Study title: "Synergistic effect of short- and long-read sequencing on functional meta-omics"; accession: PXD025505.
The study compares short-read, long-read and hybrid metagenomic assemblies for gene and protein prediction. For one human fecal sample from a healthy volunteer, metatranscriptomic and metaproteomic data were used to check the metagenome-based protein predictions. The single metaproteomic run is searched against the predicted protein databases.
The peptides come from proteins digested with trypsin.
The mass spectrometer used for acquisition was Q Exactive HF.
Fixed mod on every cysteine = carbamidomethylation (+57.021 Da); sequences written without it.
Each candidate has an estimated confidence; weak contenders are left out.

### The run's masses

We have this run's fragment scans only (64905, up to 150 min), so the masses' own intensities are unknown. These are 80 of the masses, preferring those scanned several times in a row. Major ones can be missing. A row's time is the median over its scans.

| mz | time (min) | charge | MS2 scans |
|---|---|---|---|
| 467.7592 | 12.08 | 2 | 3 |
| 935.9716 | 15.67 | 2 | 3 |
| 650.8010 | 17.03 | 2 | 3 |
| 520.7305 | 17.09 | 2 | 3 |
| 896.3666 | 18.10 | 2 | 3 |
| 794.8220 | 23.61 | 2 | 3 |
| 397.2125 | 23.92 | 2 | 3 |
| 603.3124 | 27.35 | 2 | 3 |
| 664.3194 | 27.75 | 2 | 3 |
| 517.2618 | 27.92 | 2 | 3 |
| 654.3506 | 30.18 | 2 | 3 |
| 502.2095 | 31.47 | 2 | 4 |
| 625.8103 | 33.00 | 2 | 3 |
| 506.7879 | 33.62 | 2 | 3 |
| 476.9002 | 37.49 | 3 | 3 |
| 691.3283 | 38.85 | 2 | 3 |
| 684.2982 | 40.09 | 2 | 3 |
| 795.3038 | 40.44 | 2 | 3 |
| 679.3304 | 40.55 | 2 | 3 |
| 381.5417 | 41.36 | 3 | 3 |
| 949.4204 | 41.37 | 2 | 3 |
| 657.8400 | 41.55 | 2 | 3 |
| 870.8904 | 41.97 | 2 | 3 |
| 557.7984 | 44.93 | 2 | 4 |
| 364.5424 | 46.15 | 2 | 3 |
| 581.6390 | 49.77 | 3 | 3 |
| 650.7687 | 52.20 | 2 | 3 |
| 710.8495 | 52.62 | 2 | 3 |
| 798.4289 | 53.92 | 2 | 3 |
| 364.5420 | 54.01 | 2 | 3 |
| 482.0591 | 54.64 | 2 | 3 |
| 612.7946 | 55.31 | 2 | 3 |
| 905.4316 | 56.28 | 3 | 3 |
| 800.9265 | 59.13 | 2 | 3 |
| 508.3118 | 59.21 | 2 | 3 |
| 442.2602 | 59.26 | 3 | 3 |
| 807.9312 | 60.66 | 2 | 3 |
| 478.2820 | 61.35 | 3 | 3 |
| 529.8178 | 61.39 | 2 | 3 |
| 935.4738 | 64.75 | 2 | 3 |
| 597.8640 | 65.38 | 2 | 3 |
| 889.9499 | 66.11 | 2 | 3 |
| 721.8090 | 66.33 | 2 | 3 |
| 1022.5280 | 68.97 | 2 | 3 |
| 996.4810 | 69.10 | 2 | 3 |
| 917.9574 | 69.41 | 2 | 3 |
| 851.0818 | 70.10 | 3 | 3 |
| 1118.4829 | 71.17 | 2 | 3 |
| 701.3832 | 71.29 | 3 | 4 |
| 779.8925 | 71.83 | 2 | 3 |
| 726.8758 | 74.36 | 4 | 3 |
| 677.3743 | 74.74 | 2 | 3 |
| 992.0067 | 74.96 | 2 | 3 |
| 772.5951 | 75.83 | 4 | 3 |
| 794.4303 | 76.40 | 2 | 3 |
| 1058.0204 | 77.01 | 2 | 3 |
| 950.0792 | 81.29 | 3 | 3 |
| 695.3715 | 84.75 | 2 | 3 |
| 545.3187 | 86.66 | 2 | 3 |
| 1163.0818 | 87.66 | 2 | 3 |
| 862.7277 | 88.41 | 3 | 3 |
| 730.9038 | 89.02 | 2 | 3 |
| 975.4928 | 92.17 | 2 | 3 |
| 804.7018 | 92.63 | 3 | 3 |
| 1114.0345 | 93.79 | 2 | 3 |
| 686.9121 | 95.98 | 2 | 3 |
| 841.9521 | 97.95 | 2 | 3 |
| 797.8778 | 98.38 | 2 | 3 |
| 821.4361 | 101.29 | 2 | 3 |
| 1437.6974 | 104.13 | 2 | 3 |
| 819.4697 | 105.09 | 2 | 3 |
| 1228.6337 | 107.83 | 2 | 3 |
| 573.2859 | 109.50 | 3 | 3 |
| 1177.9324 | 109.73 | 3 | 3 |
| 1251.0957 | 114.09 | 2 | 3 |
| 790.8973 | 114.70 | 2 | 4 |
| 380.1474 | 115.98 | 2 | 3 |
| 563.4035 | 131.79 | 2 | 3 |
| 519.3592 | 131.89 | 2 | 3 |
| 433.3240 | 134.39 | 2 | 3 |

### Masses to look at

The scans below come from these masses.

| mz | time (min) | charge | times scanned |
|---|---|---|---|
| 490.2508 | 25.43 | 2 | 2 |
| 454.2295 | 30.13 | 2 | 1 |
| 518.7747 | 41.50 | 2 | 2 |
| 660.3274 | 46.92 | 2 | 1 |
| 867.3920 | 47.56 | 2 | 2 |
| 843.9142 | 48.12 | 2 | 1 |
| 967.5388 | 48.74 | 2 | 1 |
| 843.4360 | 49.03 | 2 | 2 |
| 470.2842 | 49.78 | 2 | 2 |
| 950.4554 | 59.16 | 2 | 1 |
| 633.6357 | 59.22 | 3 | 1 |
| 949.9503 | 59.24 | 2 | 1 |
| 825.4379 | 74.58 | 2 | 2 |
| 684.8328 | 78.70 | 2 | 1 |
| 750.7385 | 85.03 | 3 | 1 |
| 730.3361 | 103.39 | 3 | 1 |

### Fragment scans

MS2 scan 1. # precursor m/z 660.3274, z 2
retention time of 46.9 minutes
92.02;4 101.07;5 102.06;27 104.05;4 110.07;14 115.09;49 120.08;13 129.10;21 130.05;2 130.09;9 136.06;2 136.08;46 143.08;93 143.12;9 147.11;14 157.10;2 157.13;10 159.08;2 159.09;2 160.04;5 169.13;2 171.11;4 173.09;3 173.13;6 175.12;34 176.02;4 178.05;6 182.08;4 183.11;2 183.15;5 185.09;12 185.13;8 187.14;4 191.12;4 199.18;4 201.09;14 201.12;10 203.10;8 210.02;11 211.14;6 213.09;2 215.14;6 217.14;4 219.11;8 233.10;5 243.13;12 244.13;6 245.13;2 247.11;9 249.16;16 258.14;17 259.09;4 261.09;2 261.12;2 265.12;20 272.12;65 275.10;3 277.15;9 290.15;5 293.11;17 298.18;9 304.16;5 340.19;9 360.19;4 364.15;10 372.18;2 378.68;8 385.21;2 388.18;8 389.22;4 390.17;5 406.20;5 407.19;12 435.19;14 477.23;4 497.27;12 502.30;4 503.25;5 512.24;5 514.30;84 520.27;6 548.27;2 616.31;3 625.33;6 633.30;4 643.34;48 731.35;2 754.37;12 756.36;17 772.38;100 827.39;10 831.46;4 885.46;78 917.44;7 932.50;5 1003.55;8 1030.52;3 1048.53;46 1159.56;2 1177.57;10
Proposed sequence: AAEYLEEPIER
Confidence: 99%
Also possible: none
Peak identities: 102.06 E immonium; 115.09 a2+; 136.08 Y immonium; 143.08 b2+; 173.09 internal AE-CO; 175.12 y1+; 183.15 internal PI-CO; 201.09 internal AE; 211.14 internal PI; 215.14 internal LE-CO; 243.13 internal LE; 244.13 a3+; 249.16 internal YL-CO; 259.09 internal EE; 265.12 internal EY-CO; 272.12 b3+; 275.10 internal EY-H2O; 277.15 internal YL; 293.11 internal EY; 304.16 y2+; 340.19 internal EPI; 364.15 internal AEY; 388.18 internal EYL-H2O; 406.20 internal EYL; 407.19 a4+; 435.19 b4+; 477.23 internal AEYL; 497.27 y4-NH3+; 514.30 y4+; 520.27 a5+; 548.27 b5+; 625.33 y5-H2O+; 643.34 y5+; 754.37 y6-H2O+; 772.38 y6+; 885.46 y7+; 1030.52 y8-H2O+; 1048.53 y8+; 1159.56 y9-H2O+; 1177.57 y9+

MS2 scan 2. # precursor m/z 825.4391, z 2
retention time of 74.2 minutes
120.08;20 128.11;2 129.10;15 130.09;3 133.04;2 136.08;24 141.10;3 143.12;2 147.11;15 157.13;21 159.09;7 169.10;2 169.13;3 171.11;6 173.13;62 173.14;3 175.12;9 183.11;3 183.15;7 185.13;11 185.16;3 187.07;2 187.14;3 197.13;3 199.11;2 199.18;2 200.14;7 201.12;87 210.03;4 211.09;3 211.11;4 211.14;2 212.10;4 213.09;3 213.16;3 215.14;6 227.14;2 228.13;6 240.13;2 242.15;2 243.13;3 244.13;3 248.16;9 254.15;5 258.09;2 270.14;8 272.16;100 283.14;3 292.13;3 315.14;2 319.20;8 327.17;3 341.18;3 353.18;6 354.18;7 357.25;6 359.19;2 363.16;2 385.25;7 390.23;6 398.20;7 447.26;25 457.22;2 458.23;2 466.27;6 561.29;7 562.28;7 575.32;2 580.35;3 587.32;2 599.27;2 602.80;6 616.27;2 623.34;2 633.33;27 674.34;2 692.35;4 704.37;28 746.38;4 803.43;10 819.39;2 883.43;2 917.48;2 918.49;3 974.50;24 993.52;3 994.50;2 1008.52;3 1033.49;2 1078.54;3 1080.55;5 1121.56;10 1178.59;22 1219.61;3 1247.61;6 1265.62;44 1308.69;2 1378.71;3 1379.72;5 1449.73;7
Proposed sequence: TVAISGFGNVAWGAATK
Confidence: 99%
Also possible: none
Peak identities: 120.08 F immonium; 129.10 y1-H2O+; 130.09 y1-NH3+; 143.12 internal VA-CO; 147.11 y1+; 157.13 internal AI-CO; 159.09 W immonium; 171.11 internal VA; 173.13 a2+; 183.11 b2-H2O+; 185.13 internal AI; 201.12 b2+; 244.13 internal AAT; 248.16 y2+; 254.15 b3-H2O+; 272.16 b3+; 292.13 internal SGF; 319.20 y3+; 357.25 a4+; 385.25 b4+; 390.23 y4+; 447.26 y5+; 561.29 y11++; 633.33 y6+; 704.37 y7+; 803.43 y8+; 917.48 y9+; 974.50 y10+; 1121.56 y11+; 1178.59 y12+; 1247.61 y13-H2O+; 1265.62 y13+; 1378.71 y14+; 1449.73 y15+

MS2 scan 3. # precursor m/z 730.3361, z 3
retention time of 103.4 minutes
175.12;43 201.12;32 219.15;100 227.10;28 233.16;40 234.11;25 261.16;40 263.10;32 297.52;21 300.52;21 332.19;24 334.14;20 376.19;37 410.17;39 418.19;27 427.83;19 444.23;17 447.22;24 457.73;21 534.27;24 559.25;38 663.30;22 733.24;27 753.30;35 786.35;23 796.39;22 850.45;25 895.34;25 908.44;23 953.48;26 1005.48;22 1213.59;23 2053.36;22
Proposed sequence: unassigned

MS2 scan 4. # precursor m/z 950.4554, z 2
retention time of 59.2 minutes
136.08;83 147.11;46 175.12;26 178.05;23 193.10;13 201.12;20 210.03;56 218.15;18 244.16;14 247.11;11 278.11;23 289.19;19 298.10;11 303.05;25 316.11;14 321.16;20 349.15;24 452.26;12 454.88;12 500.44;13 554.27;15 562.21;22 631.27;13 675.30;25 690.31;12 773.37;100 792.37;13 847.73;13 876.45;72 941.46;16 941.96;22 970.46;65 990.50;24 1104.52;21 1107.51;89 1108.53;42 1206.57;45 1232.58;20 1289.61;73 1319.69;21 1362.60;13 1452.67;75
Proposed sequence: EADYTIVHGFEANYAAK picked at isotope +1
Confidence: 99%
Also possible: none
Peak identities: 136.08 Y immonium; 147.11 y1+; 201.12 y2-NH3+; 218.15 y2+; 289.19 y3+; 298.10 b3-H2O+; 316.11 b3+; 349.15 internal ANY; 554.27 y10++; 562.21 b5-H2O+; 675.30 b6-H2O+; 792.37 b7+; 970.46 y9+; 1107.51 y10+; 1206.57 y11+; 1319.69 y12+

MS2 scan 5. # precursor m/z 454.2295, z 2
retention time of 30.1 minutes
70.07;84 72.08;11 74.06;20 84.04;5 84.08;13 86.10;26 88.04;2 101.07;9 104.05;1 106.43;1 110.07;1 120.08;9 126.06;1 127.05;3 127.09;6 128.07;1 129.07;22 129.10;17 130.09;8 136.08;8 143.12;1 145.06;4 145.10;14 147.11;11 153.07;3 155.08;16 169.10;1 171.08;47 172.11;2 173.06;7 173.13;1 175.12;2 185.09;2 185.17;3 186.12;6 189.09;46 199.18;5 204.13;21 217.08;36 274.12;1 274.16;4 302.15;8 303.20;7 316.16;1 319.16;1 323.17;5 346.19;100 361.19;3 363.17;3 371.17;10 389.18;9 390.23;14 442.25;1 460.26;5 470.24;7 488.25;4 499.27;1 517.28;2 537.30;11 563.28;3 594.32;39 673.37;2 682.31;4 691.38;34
Proposed sequence: TDPGFSVGK
Confidence: 99%
Also possible: none
Peak identities: 70.07 P immonium; 72.08 V immonium; 74.06 a1+; 84.08 K-NH3 immonium; 88.04 D immonium; 120.08 F immonium; 127.09 internal PG-CO; 129.10 y1-H2O+; 130.09 y1-NH3+; 147.11 y1+; 155.08 internal PG; 186.12 y2-H2O+; 189.09 a2+; 204.13 y2+; 217.08 b2+; 302.15 internal PGF; 303.20 y3+; 346.19 y7++; 389.18 internal PGFS; 390.23 y4+; 488.25 internal PGFSV; 537.30 y5+; 594.32 y6+; 673.37 y7-H2O+; 691.38 y7+

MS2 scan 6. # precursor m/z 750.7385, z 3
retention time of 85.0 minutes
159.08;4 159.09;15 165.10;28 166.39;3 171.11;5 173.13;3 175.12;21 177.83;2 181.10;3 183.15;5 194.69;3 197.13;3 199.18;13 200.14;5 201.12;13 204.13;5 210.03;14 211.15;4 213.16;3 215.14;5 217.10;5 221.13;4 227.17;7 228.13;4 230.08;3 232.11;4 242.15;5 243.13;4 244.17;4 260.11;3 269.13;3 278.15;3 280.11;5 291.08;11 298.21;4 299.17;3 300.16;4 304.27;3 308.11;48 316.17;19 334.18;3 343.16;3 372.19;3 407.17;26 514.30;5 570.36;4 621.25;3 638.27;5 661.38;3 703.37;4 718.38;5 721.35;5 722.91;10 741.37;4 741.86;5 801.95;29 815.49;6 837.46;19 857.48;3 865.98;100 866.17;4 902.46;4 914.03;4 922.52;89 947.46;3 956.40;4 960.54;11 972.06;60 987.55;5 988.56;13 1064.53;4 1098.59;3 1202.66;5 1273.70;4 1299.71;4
Proposed sequence: FCVIGAGTGASLRPLYAELVR
Confidence: 90%
Also possible: none
Peak identities: 159.08 internal GT; 171.11 internal IG; 173.13 internal SL-CO; 175.12 y1+; 183.15 internal PL-CO; 201.12 internal SL; 211.15 internal PL; 213.16 internal VI; 215.14 internal EL-CO; 232.11 internal CV-CO; 242.15 internal IGA; 243.13 internal EL; 260.11 internal CV; 280.11 a2+; 299.17 internal IGAG; 308.11 b2+; 407.17 b3+; 722.91 y13++; 801.95 y15++; 837.46 y16++; 865.98 y17++; 922.52 y18++; 972.06 y19++

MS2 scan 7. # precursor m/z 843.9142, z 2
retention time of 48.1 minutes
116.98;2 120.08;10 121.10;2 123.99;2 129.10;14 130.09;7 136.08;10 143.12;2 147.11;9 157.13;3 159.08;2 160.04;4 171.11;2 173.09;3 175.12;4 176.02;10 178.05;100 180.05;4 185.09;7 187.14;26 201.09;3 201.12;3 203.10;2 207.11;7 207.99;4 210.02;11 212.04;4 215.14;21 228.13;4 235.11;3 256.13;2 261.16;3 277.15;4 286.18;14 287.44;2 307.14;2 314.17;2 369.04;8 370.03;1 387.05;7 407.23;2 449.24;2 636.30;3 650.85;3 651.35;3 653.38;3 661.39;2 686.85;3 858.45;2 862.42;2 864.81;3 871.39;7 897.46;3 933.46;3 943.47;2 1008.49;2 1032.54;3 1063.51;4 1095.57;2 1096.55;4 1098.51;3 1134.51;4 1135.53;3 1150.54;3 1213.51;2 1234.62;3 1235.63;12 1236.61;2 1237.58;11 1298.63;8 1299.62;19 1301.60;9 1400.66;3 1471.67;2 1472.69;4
Proposed sequence: TIAYSSGTSSEDILNK picked at isotope +1
Confidence: 90%
Also possible: none
Peak identities: 129.10 y1-H2O+; 130.09 y1-NH3+; 136.08 Y immonium; 147.11 y1+; 187.14 a2+; 215.14 b2+; 261.16 y2+; 286.18 b3+; 449.24 b4+; 1063.51 y10+; 1150.54 y11+; 1237.58 y12+; 1400.66 y13+; 1471.67 y14+

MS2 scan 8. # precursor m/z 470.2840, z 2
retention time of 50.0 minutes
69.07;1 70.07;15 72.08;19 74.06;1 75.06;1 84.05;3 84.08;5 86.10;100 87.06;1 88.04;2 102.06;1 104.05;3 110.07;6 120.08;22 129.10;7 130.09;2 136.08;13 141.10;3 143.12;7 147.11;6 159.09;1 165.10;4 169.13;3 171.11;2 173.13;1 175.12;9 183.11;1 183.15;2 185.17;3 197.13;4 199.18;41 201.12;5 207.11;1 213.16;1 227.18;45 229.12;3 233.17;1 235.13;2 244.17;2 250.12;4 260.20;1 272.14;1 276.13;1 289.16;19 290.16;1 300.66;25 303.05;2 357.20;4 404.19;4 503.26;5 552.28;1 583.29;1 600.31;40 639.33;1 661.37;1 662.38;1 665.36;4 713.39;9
Proposed sequence: LLLPVDNR
Confidence: 99%
Also possible: none
Peak identities: 70.07 P immonium; 72.08 V immonium; 86.10 L/I immonium; 87.06 N immonium; 88.04 D immonium; 169.13 internal PV-CO; 175.12 y1+; 197.13 internal PV; 199.18 a2+; 227.18 b2+; 272.14 y2-NH3+; 289.16 y2+; 300.66 y5++; 357.20 y6++; 404.19 y3+; 503.26 y4+; 583.29 y5-NH3+; 600.31 y5+; 713.39 y6+

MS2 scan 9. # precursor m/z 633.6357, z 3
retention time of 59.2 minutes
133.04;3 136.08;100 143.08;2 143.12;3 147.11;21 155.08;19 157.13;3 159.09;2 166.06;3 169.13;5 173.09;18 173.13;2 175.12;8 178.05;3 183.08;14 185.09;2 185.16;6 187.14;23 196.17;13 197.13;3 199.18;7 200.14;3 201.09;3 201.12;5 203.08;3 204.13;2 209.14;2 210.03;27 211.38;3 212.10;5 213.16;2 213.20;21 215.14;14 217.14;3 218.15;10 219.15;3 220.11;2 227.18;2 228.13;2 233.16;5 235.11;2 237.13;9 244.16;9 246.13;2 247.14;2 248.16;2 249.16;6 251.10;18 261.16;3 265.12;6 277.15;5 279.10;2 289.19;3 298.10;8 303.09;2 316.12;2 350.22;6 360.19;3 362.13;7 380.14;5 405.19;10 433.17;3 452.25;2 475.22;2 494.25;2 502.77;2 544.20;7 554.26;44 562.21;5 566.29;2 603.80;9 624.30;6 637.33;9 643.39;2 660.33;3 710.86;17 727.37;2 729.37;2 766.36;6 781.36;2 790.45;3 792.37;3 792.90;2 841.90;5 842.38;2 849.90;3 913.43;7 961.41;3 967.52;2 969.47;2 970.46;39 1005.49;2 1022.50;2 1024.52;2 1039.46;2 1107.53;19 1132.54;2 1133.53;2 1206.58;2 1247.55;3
Proposed sequence: EADYTIVHGFEANYAAK
Confidence: 99%
Also possible: none
Peak identities: 136.08 Y immonium; 143.08 internal AA; 147.11 y1+; 173.09 a2+; 183.08 b2-H2O+; 185.16 internal IV-CO; 187.14 internal TI-CO; 197.13 internal TI-H2O; 200.14 y2-H2O+; 201.09 b2+; 201.12 y2-NH3+; 209.14 internal VH-CO; 213.16 internal IV; 215.14 internal TI; 218.15 y2+; 235.11 internal YA; 237.13 internal VH; 251.10 internal DY-CO; 265.12 internal YT; 279.10 internal DY; 289.19 y3+; 298.10 b3-H2O+; 316.12 b3+; 350.22 internal IVH; 362.13 internal DYT-H2O; 380.14 internal DYT; 452.25 y4+; 554.26 y10++; 562.21 b5-H2O+; 566.29 y5+; 603.80 y11++; 637.33 y6+; 660.33 y12++; 710.86 y13++; 766.36 y7+; 792.37 b7+; 849.90 y15++; 913.43 y8+; 970.46 y9+; 1107.53 y10+; 1133.53 b10+; 1206.58 y11+

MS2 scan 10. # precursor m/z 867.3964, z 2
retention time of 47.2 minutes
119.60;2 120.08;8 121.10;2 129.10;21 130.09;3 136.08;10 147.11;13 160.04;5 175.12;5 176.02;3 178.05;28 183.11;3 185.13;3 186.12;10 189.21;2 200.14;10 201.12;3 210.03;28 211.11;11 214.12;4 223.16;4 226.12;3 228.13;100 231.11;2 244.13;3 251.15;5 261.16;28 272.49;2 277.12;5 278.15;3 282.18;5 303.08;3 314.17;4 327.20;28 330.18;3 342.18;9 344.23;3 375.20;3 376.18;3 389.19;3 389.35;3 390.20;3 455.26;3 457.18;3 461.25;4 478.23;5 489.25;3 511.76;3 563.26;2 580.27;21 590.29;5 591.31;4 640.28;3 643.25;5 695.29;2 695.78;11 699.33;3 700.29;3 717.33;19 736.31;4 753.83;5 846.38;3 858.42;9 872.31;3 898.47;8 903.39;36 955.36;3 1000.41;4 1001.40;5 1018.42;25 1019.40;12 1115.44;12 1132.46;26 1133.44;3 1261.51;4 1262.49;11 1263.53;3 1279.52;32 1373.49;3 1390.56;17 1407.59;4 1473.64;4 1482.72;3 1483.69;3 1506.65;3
Proposed sequence: INVQFNN(+0.98)GEHGFDNK
Confidence: 99%
Also possible: none
Peak identities: 120.08 F immonium; 129.10 y1-H2O+; 130.09 y1-NH3+; 147.11 y1+; 186.12 internal NV-CO; 200.14 a2+; 211.11 b2-NH3+; 214.12 internal NV; 228.13 b2+; 244.13 y2-NH3+; 261.16 y2+; 327.20 b3+; 342.18 internal NVQ; 375.20 internal VQF; 376.18 y3+; 455.26 b4+; 457.18 internal HGFD; 489.25 internal NVQF; 563.26 y5-NH3+; 580.27 y5+; 640.28 y11++; 695.29 y12-H2O++; 695.78 y12-NH3++; 699.33 y6-H2O+; 717.33 y6+; 753.83 y13++; 846.38 y7+; 903.39 y8+; 1000.41 y9-H2O+; 1001.40 y9-NH3+; 1018.42 y9+; 1115.44 y10-NH3+; 1132.46 y10+; 1261.51 y11-H2O+; 1262.49 y11-NH3+; 1279.52 y11+; 1390.56 y12-NH3+; 1407.59 y12+; 1473.64 b13+; 1506.65 y13+

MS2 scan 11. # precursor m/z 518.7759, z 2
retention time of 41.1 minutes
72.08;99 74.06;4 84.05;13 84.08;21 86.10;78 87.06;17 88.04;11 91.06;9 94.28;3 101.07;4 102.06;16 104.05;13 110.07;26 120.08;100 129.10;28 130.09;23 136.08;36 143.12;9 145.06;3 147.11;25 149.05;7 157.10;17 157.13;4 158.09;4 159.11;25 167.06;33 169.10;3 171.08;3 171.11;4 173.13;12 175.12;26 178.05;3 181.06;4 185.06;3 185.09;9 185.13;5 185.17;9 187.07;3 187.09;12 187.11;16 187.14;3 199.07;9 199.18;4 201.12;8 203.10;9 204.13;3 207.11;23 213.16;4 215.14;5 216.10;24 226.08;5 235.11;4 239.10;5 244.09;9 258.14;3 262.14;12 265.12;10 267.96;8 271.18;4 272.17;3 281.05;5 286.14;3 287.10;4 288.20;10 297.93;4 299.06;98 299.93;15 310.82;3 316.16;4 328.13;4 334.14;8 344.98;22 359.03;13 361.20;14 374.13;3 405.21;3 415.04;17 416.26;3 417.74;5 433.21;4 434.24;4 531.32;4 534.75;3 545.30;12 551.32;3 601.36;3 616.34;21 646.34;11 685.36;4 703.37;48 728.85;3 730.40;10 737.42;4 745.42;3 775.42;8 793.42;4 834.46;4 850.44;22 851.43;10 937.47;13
Proposed sequence: VSFSAEQIR
Confidence: 99%
Also possible: none
Peak identities: 72.08 V immonium; 84.05 E-H2O immonium; 86.10 L/I immonium; 101.07 Q immonium; 102.06 E immonium; 120.08 F immonium; 158.09 y1-NH3+; 159.11 a2+; 169.10 b2-H2O+; 175.12 y1+; 187.11 b2+; 271.18 y2-NH3+; 288.20 y2+; 316.16 b3-H2O+; 416.26 y3+; 545.30 y4+; 616.34 y5+; 685.36 y6-H2O+; 703.37 y6+; 850.44 y7+; 937.47 y8+

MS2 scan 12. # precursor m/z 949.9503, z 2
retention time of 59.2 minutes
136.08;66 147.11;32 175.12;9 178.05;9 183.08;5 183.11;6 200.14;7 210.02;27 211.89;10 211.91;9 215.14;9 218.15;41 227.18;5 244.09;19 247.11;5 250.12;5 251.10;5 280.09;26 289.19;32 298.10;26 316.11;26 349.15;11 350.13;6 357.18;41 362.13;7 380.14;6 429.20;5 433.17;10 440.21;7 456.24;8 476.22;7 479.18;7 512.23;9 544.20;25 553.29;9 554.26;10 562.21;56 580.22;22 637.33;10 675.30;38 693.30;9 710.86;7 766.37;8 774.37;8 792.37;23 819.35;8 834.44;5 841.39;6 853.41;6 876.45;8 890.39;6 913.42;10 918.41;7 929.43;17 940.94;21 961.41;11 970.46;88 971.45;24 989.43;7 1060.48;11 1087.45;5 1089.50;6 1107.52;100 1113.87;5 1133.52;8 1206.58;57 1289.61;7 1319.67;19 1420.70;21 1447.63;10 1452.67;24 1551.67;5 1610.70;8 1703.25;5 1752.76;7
The same neutral mass as scan 9, at another charge and at about the same time. Recurring here: scan 9's y3+, y6+, y7+, y9+, y10+, y10++, y11+ and y13++.
Proposed sequence: EADYTIVHGFEANYAAK
Confidence: 99%
Also possible: none
Peak identities: 136.08 Y immonium; 147.11 y1+; 183.08 b2-H2O+; 200.14 y2-H2O+; 215.14 internal TI; 218.15 y2+; 289.19 y3+; 298.10 b3-H2O+; 316.11 b3+; 349.15 internal ANY; 350.13 internal ADY; 362.13 internal DYT-H2O; 380.14 internal DYT; 479.18 b4+; 554.26 y10++; 562.21 b5-H2O+; 580.22 b5+; 637.33 y6+; 675.30 b6-H2O+; 693.30 b6+; 710.86 y13++; 766.37 y7+; 774.37 b7-H2O+; 792.37 b7+; 841.39 b15++; 929.43 b8+; 940.94 parent-H2O++; 970.46 y9+; 1089.50 y10-H2O+; 1107.52 y10+; 1133.52 b10+; 1206.58 y11+; 1319.67 y12+; 1420.70 y13+; 1447.63 b13+; 1610.70 b14+; 1752.76 b16+

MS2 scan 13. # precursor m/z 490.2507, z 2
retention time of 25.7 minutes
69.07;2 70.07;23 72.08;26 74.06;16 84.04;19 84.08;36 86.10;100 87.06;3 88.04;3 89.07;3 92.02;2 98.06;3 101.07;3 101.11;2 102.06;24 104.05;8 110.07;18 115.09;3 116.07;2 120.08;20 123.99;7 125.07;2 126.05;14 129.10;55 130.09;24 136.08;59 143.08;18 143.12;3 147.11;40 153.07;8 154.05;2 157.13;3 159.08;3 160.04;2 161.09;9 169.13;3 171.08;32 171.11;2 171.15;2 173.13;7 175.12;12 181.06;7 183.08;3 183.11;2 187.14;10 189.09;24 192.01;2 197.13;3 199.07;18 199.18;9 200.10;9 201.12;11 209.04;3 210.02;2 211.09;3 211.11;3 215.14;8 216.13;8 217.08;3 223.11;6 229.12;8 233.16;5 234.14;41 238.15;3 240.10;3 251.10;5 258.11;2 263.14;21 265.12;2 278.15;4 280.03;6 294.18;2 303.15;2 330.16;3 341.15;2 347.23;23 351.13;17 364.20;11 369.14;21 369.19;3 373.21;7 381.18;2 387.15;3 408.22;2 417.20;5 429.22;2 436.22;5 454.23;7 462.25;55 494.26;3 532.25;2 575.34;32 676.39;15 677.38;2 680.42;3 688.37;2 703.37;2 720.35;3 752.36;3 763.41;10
Proposed sequence: ESSTIDLSK
Confidence: 99%
Also possible: none
Peak identities: 74.06 T immonium; 84.04 E-H2O immonium; 84.08 K-NH3 immonium; 86.10 L/I immonium; 88.04 D immonium; 101.11 K immonium; 102.06 a1+; 129.10 y1-H2O+; 130.09 y1-NH3+; 147.11 y1+; 189.09 a2+; 199.07 b2-H2O+; 216.13 y2-H2O+; 217.08 b2+; 234.14 y2+; 330.16 internal TID; 347.23 y3+; 373.21 y7-H2O++; 387.15 b4-H2O+; 417.20 internal STID; 462.25 y4+; 575.34 y5+; 676.39 y6+; 763.41 y7+

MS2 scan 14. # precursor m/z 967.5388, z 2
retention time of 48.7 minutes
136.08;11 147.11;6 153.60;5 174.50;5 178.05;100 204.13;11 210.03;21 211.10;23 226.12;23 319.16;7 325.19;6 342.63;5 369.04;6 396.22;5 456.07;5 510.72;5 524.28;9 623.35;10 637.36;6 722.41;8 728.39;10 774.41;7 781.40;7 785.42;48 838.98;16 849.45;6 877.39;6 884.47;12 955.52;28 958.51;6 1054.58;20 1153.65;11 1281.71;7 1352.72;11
Proposed sequence: EKPQVAQVVAVGPGGVVDGK
Confidence: 99%
Also possible: none
Peak identities: 147.11 y1+; 204.13 y2+; 319.16 y3+; 325.19 internal PQV; 396.22 internal PQVA; 623.35 internal PQVAQV; 728.39 y8+; 781.40 b7+; 785.42 y9+; 838.98 y18++; 884.47 y10+; 955.52 y11+; 958.51 parent-H2O++; 1054.58 y12+; 1153.65 y13+; 1281.71 y14+; 1352.72 y15+

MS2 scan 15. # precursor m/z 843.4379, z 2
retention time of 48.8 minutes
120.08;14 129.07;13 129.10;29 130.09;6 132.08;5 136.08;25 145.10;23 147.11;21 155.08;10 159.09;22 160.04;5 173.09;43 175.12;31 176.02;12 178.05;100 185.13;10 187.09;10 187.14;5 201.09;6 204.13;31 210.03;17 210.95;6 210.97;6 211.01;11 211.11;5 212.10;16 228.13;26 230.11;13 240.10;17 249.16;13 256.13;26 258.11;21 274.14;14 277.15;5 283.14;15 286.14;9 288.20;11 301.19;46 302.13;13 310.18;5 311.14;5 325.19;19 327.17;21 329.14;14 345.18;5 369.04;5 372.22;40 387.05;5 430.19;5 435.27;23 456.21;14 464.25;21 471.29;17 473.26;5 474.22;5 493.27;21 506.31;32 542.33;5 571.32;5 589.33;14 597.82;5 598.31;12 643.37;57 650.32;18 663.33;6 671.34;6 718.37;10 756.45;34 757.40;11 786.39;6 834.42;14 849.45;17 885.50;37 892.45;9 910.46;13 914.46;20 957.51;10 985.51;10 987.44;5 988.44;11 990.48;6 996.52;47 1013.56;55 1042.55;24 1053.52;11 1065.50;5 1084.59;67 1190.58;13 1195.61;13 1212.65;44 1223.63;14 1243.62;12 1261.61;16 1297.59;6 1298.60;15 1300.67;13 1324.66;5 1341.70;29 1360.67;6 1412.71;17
Proposed sequence: TATAEQAQEIHAFIR
Confidence: 99%
Also possible: none
Peak identities: 120.08 F immonium; 145.10 a2+; 155.08 b2-H2O+; 173.09 b2+; 175.12 y1+; 201.09 internal AE; 256.13 b3-H2O+; 274.14 b3+; 288.20 y2+; 302.13 internal TAE; 311.14 internal AEQ-H2O; 327.17 b4-H2O+; 329.14 internal AEQ; 345.18 b4+; 430.19 internal TAEQ; 435.27 y3+; 456.21 b5-H2O+; 474.22 b5+; 506.31 y4+; 597.82 y10-H2O++; 598.31 y10-NH3++; 643.37 y5+; 756.45 y6+; 834.42 parent-H2O++; 885.50 y7+; 996.52 y8-NH3+; 1013.56 y8+; 1084.59 y9+; 1212.65 y10+; 1324.66 y11-NH3+; 1341.70 y11+

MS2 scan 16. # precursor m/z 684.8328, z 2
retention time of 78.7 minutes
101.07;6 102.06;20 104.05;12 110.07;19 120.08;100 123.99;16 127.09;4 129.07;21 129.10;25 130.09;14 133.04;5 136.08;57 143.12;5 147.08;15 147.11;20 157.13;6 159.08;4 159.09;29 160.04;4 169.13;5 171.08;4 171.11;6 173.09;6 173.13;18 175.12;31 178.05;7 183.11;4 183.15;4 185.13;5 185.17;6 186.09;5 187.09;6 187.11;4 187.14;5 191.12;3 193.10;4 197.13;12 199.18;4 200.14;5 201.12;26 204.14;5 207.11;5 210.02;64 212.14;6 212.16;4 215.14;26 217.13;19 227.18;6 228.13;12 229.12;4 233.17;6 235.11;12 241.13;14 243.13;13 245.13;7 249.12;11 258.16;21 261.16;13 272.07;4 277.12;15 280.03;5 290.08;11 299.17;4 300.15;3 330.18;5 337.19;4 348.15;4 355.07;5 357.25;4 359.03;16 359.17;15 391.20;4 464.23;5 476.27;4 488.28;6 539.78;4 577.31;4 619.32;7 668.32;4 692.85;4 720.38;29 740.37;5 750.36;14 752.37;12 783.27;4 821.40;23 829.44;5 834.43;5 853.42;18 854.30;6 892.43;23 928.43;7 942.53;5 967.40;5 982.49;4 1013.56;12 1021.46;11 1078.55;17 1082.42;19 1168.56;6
Proposed sequence: LSFEAAMMNLGGK
Confidence: 90%
Also possible: none
Peak identities: 102.06 E immonium; 104.05 M immonium; 120.08 F immonium; 129.10 y1-H2O+; 130.09 y1-NH3+; 147.11 y1+; 173.13 a2+; 183.11 b2-H2O+; 187.11 y2-NH3+; 201.12 b2+; 204.14 y2+; 228.13 internal LGG; 261.16 y3+; 330.18 b3-H2O+; 348.15 internal FEA; 488.28 y5+; 619.32 b6+; 750.36 b7+; 821.40 y8+; 892.43 y9+; 1168.56 y11+

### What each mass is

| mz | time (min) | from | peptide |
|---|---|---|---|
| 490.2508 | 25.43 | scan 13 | ESSTIDLSK |
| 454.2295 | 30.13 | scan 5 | TDPGFSVGK |
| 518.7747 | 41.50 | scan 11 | VSFSAEQIR |
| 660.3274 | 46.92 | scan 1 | AAEYLEEPIER |
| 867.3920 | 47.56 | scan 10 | INVQFNN(+0.98)GEHGFDNK |
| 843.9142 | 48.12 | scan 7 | TIAYSSGTSSEDILNK picked at isotope +1 |
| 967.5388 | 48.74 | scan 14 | EKPQVAQVVAVGPGGVVDGK |
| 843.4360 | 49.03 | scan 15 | TATAEQAQEIHAFIR |
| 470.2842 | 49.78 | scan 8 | LLLPVDNR |
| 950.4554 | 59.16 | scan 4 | EADYTIVHGFEANYAAK picked at isotope +1 |
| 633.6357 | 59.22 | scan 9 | EADYTIVHGFEANYAAK |
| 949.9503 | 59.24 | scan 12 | EADYTIVHGFEANYAAK |
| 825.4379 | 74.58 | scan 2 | TVAISGFGNVAWGAATK |
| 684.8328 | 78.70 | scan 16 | LSFEAAMMNLGGK |
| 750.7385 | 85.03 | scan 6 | FCVIGAGTGASLRPLYAELVR |
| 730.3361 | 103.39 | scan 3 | unknown |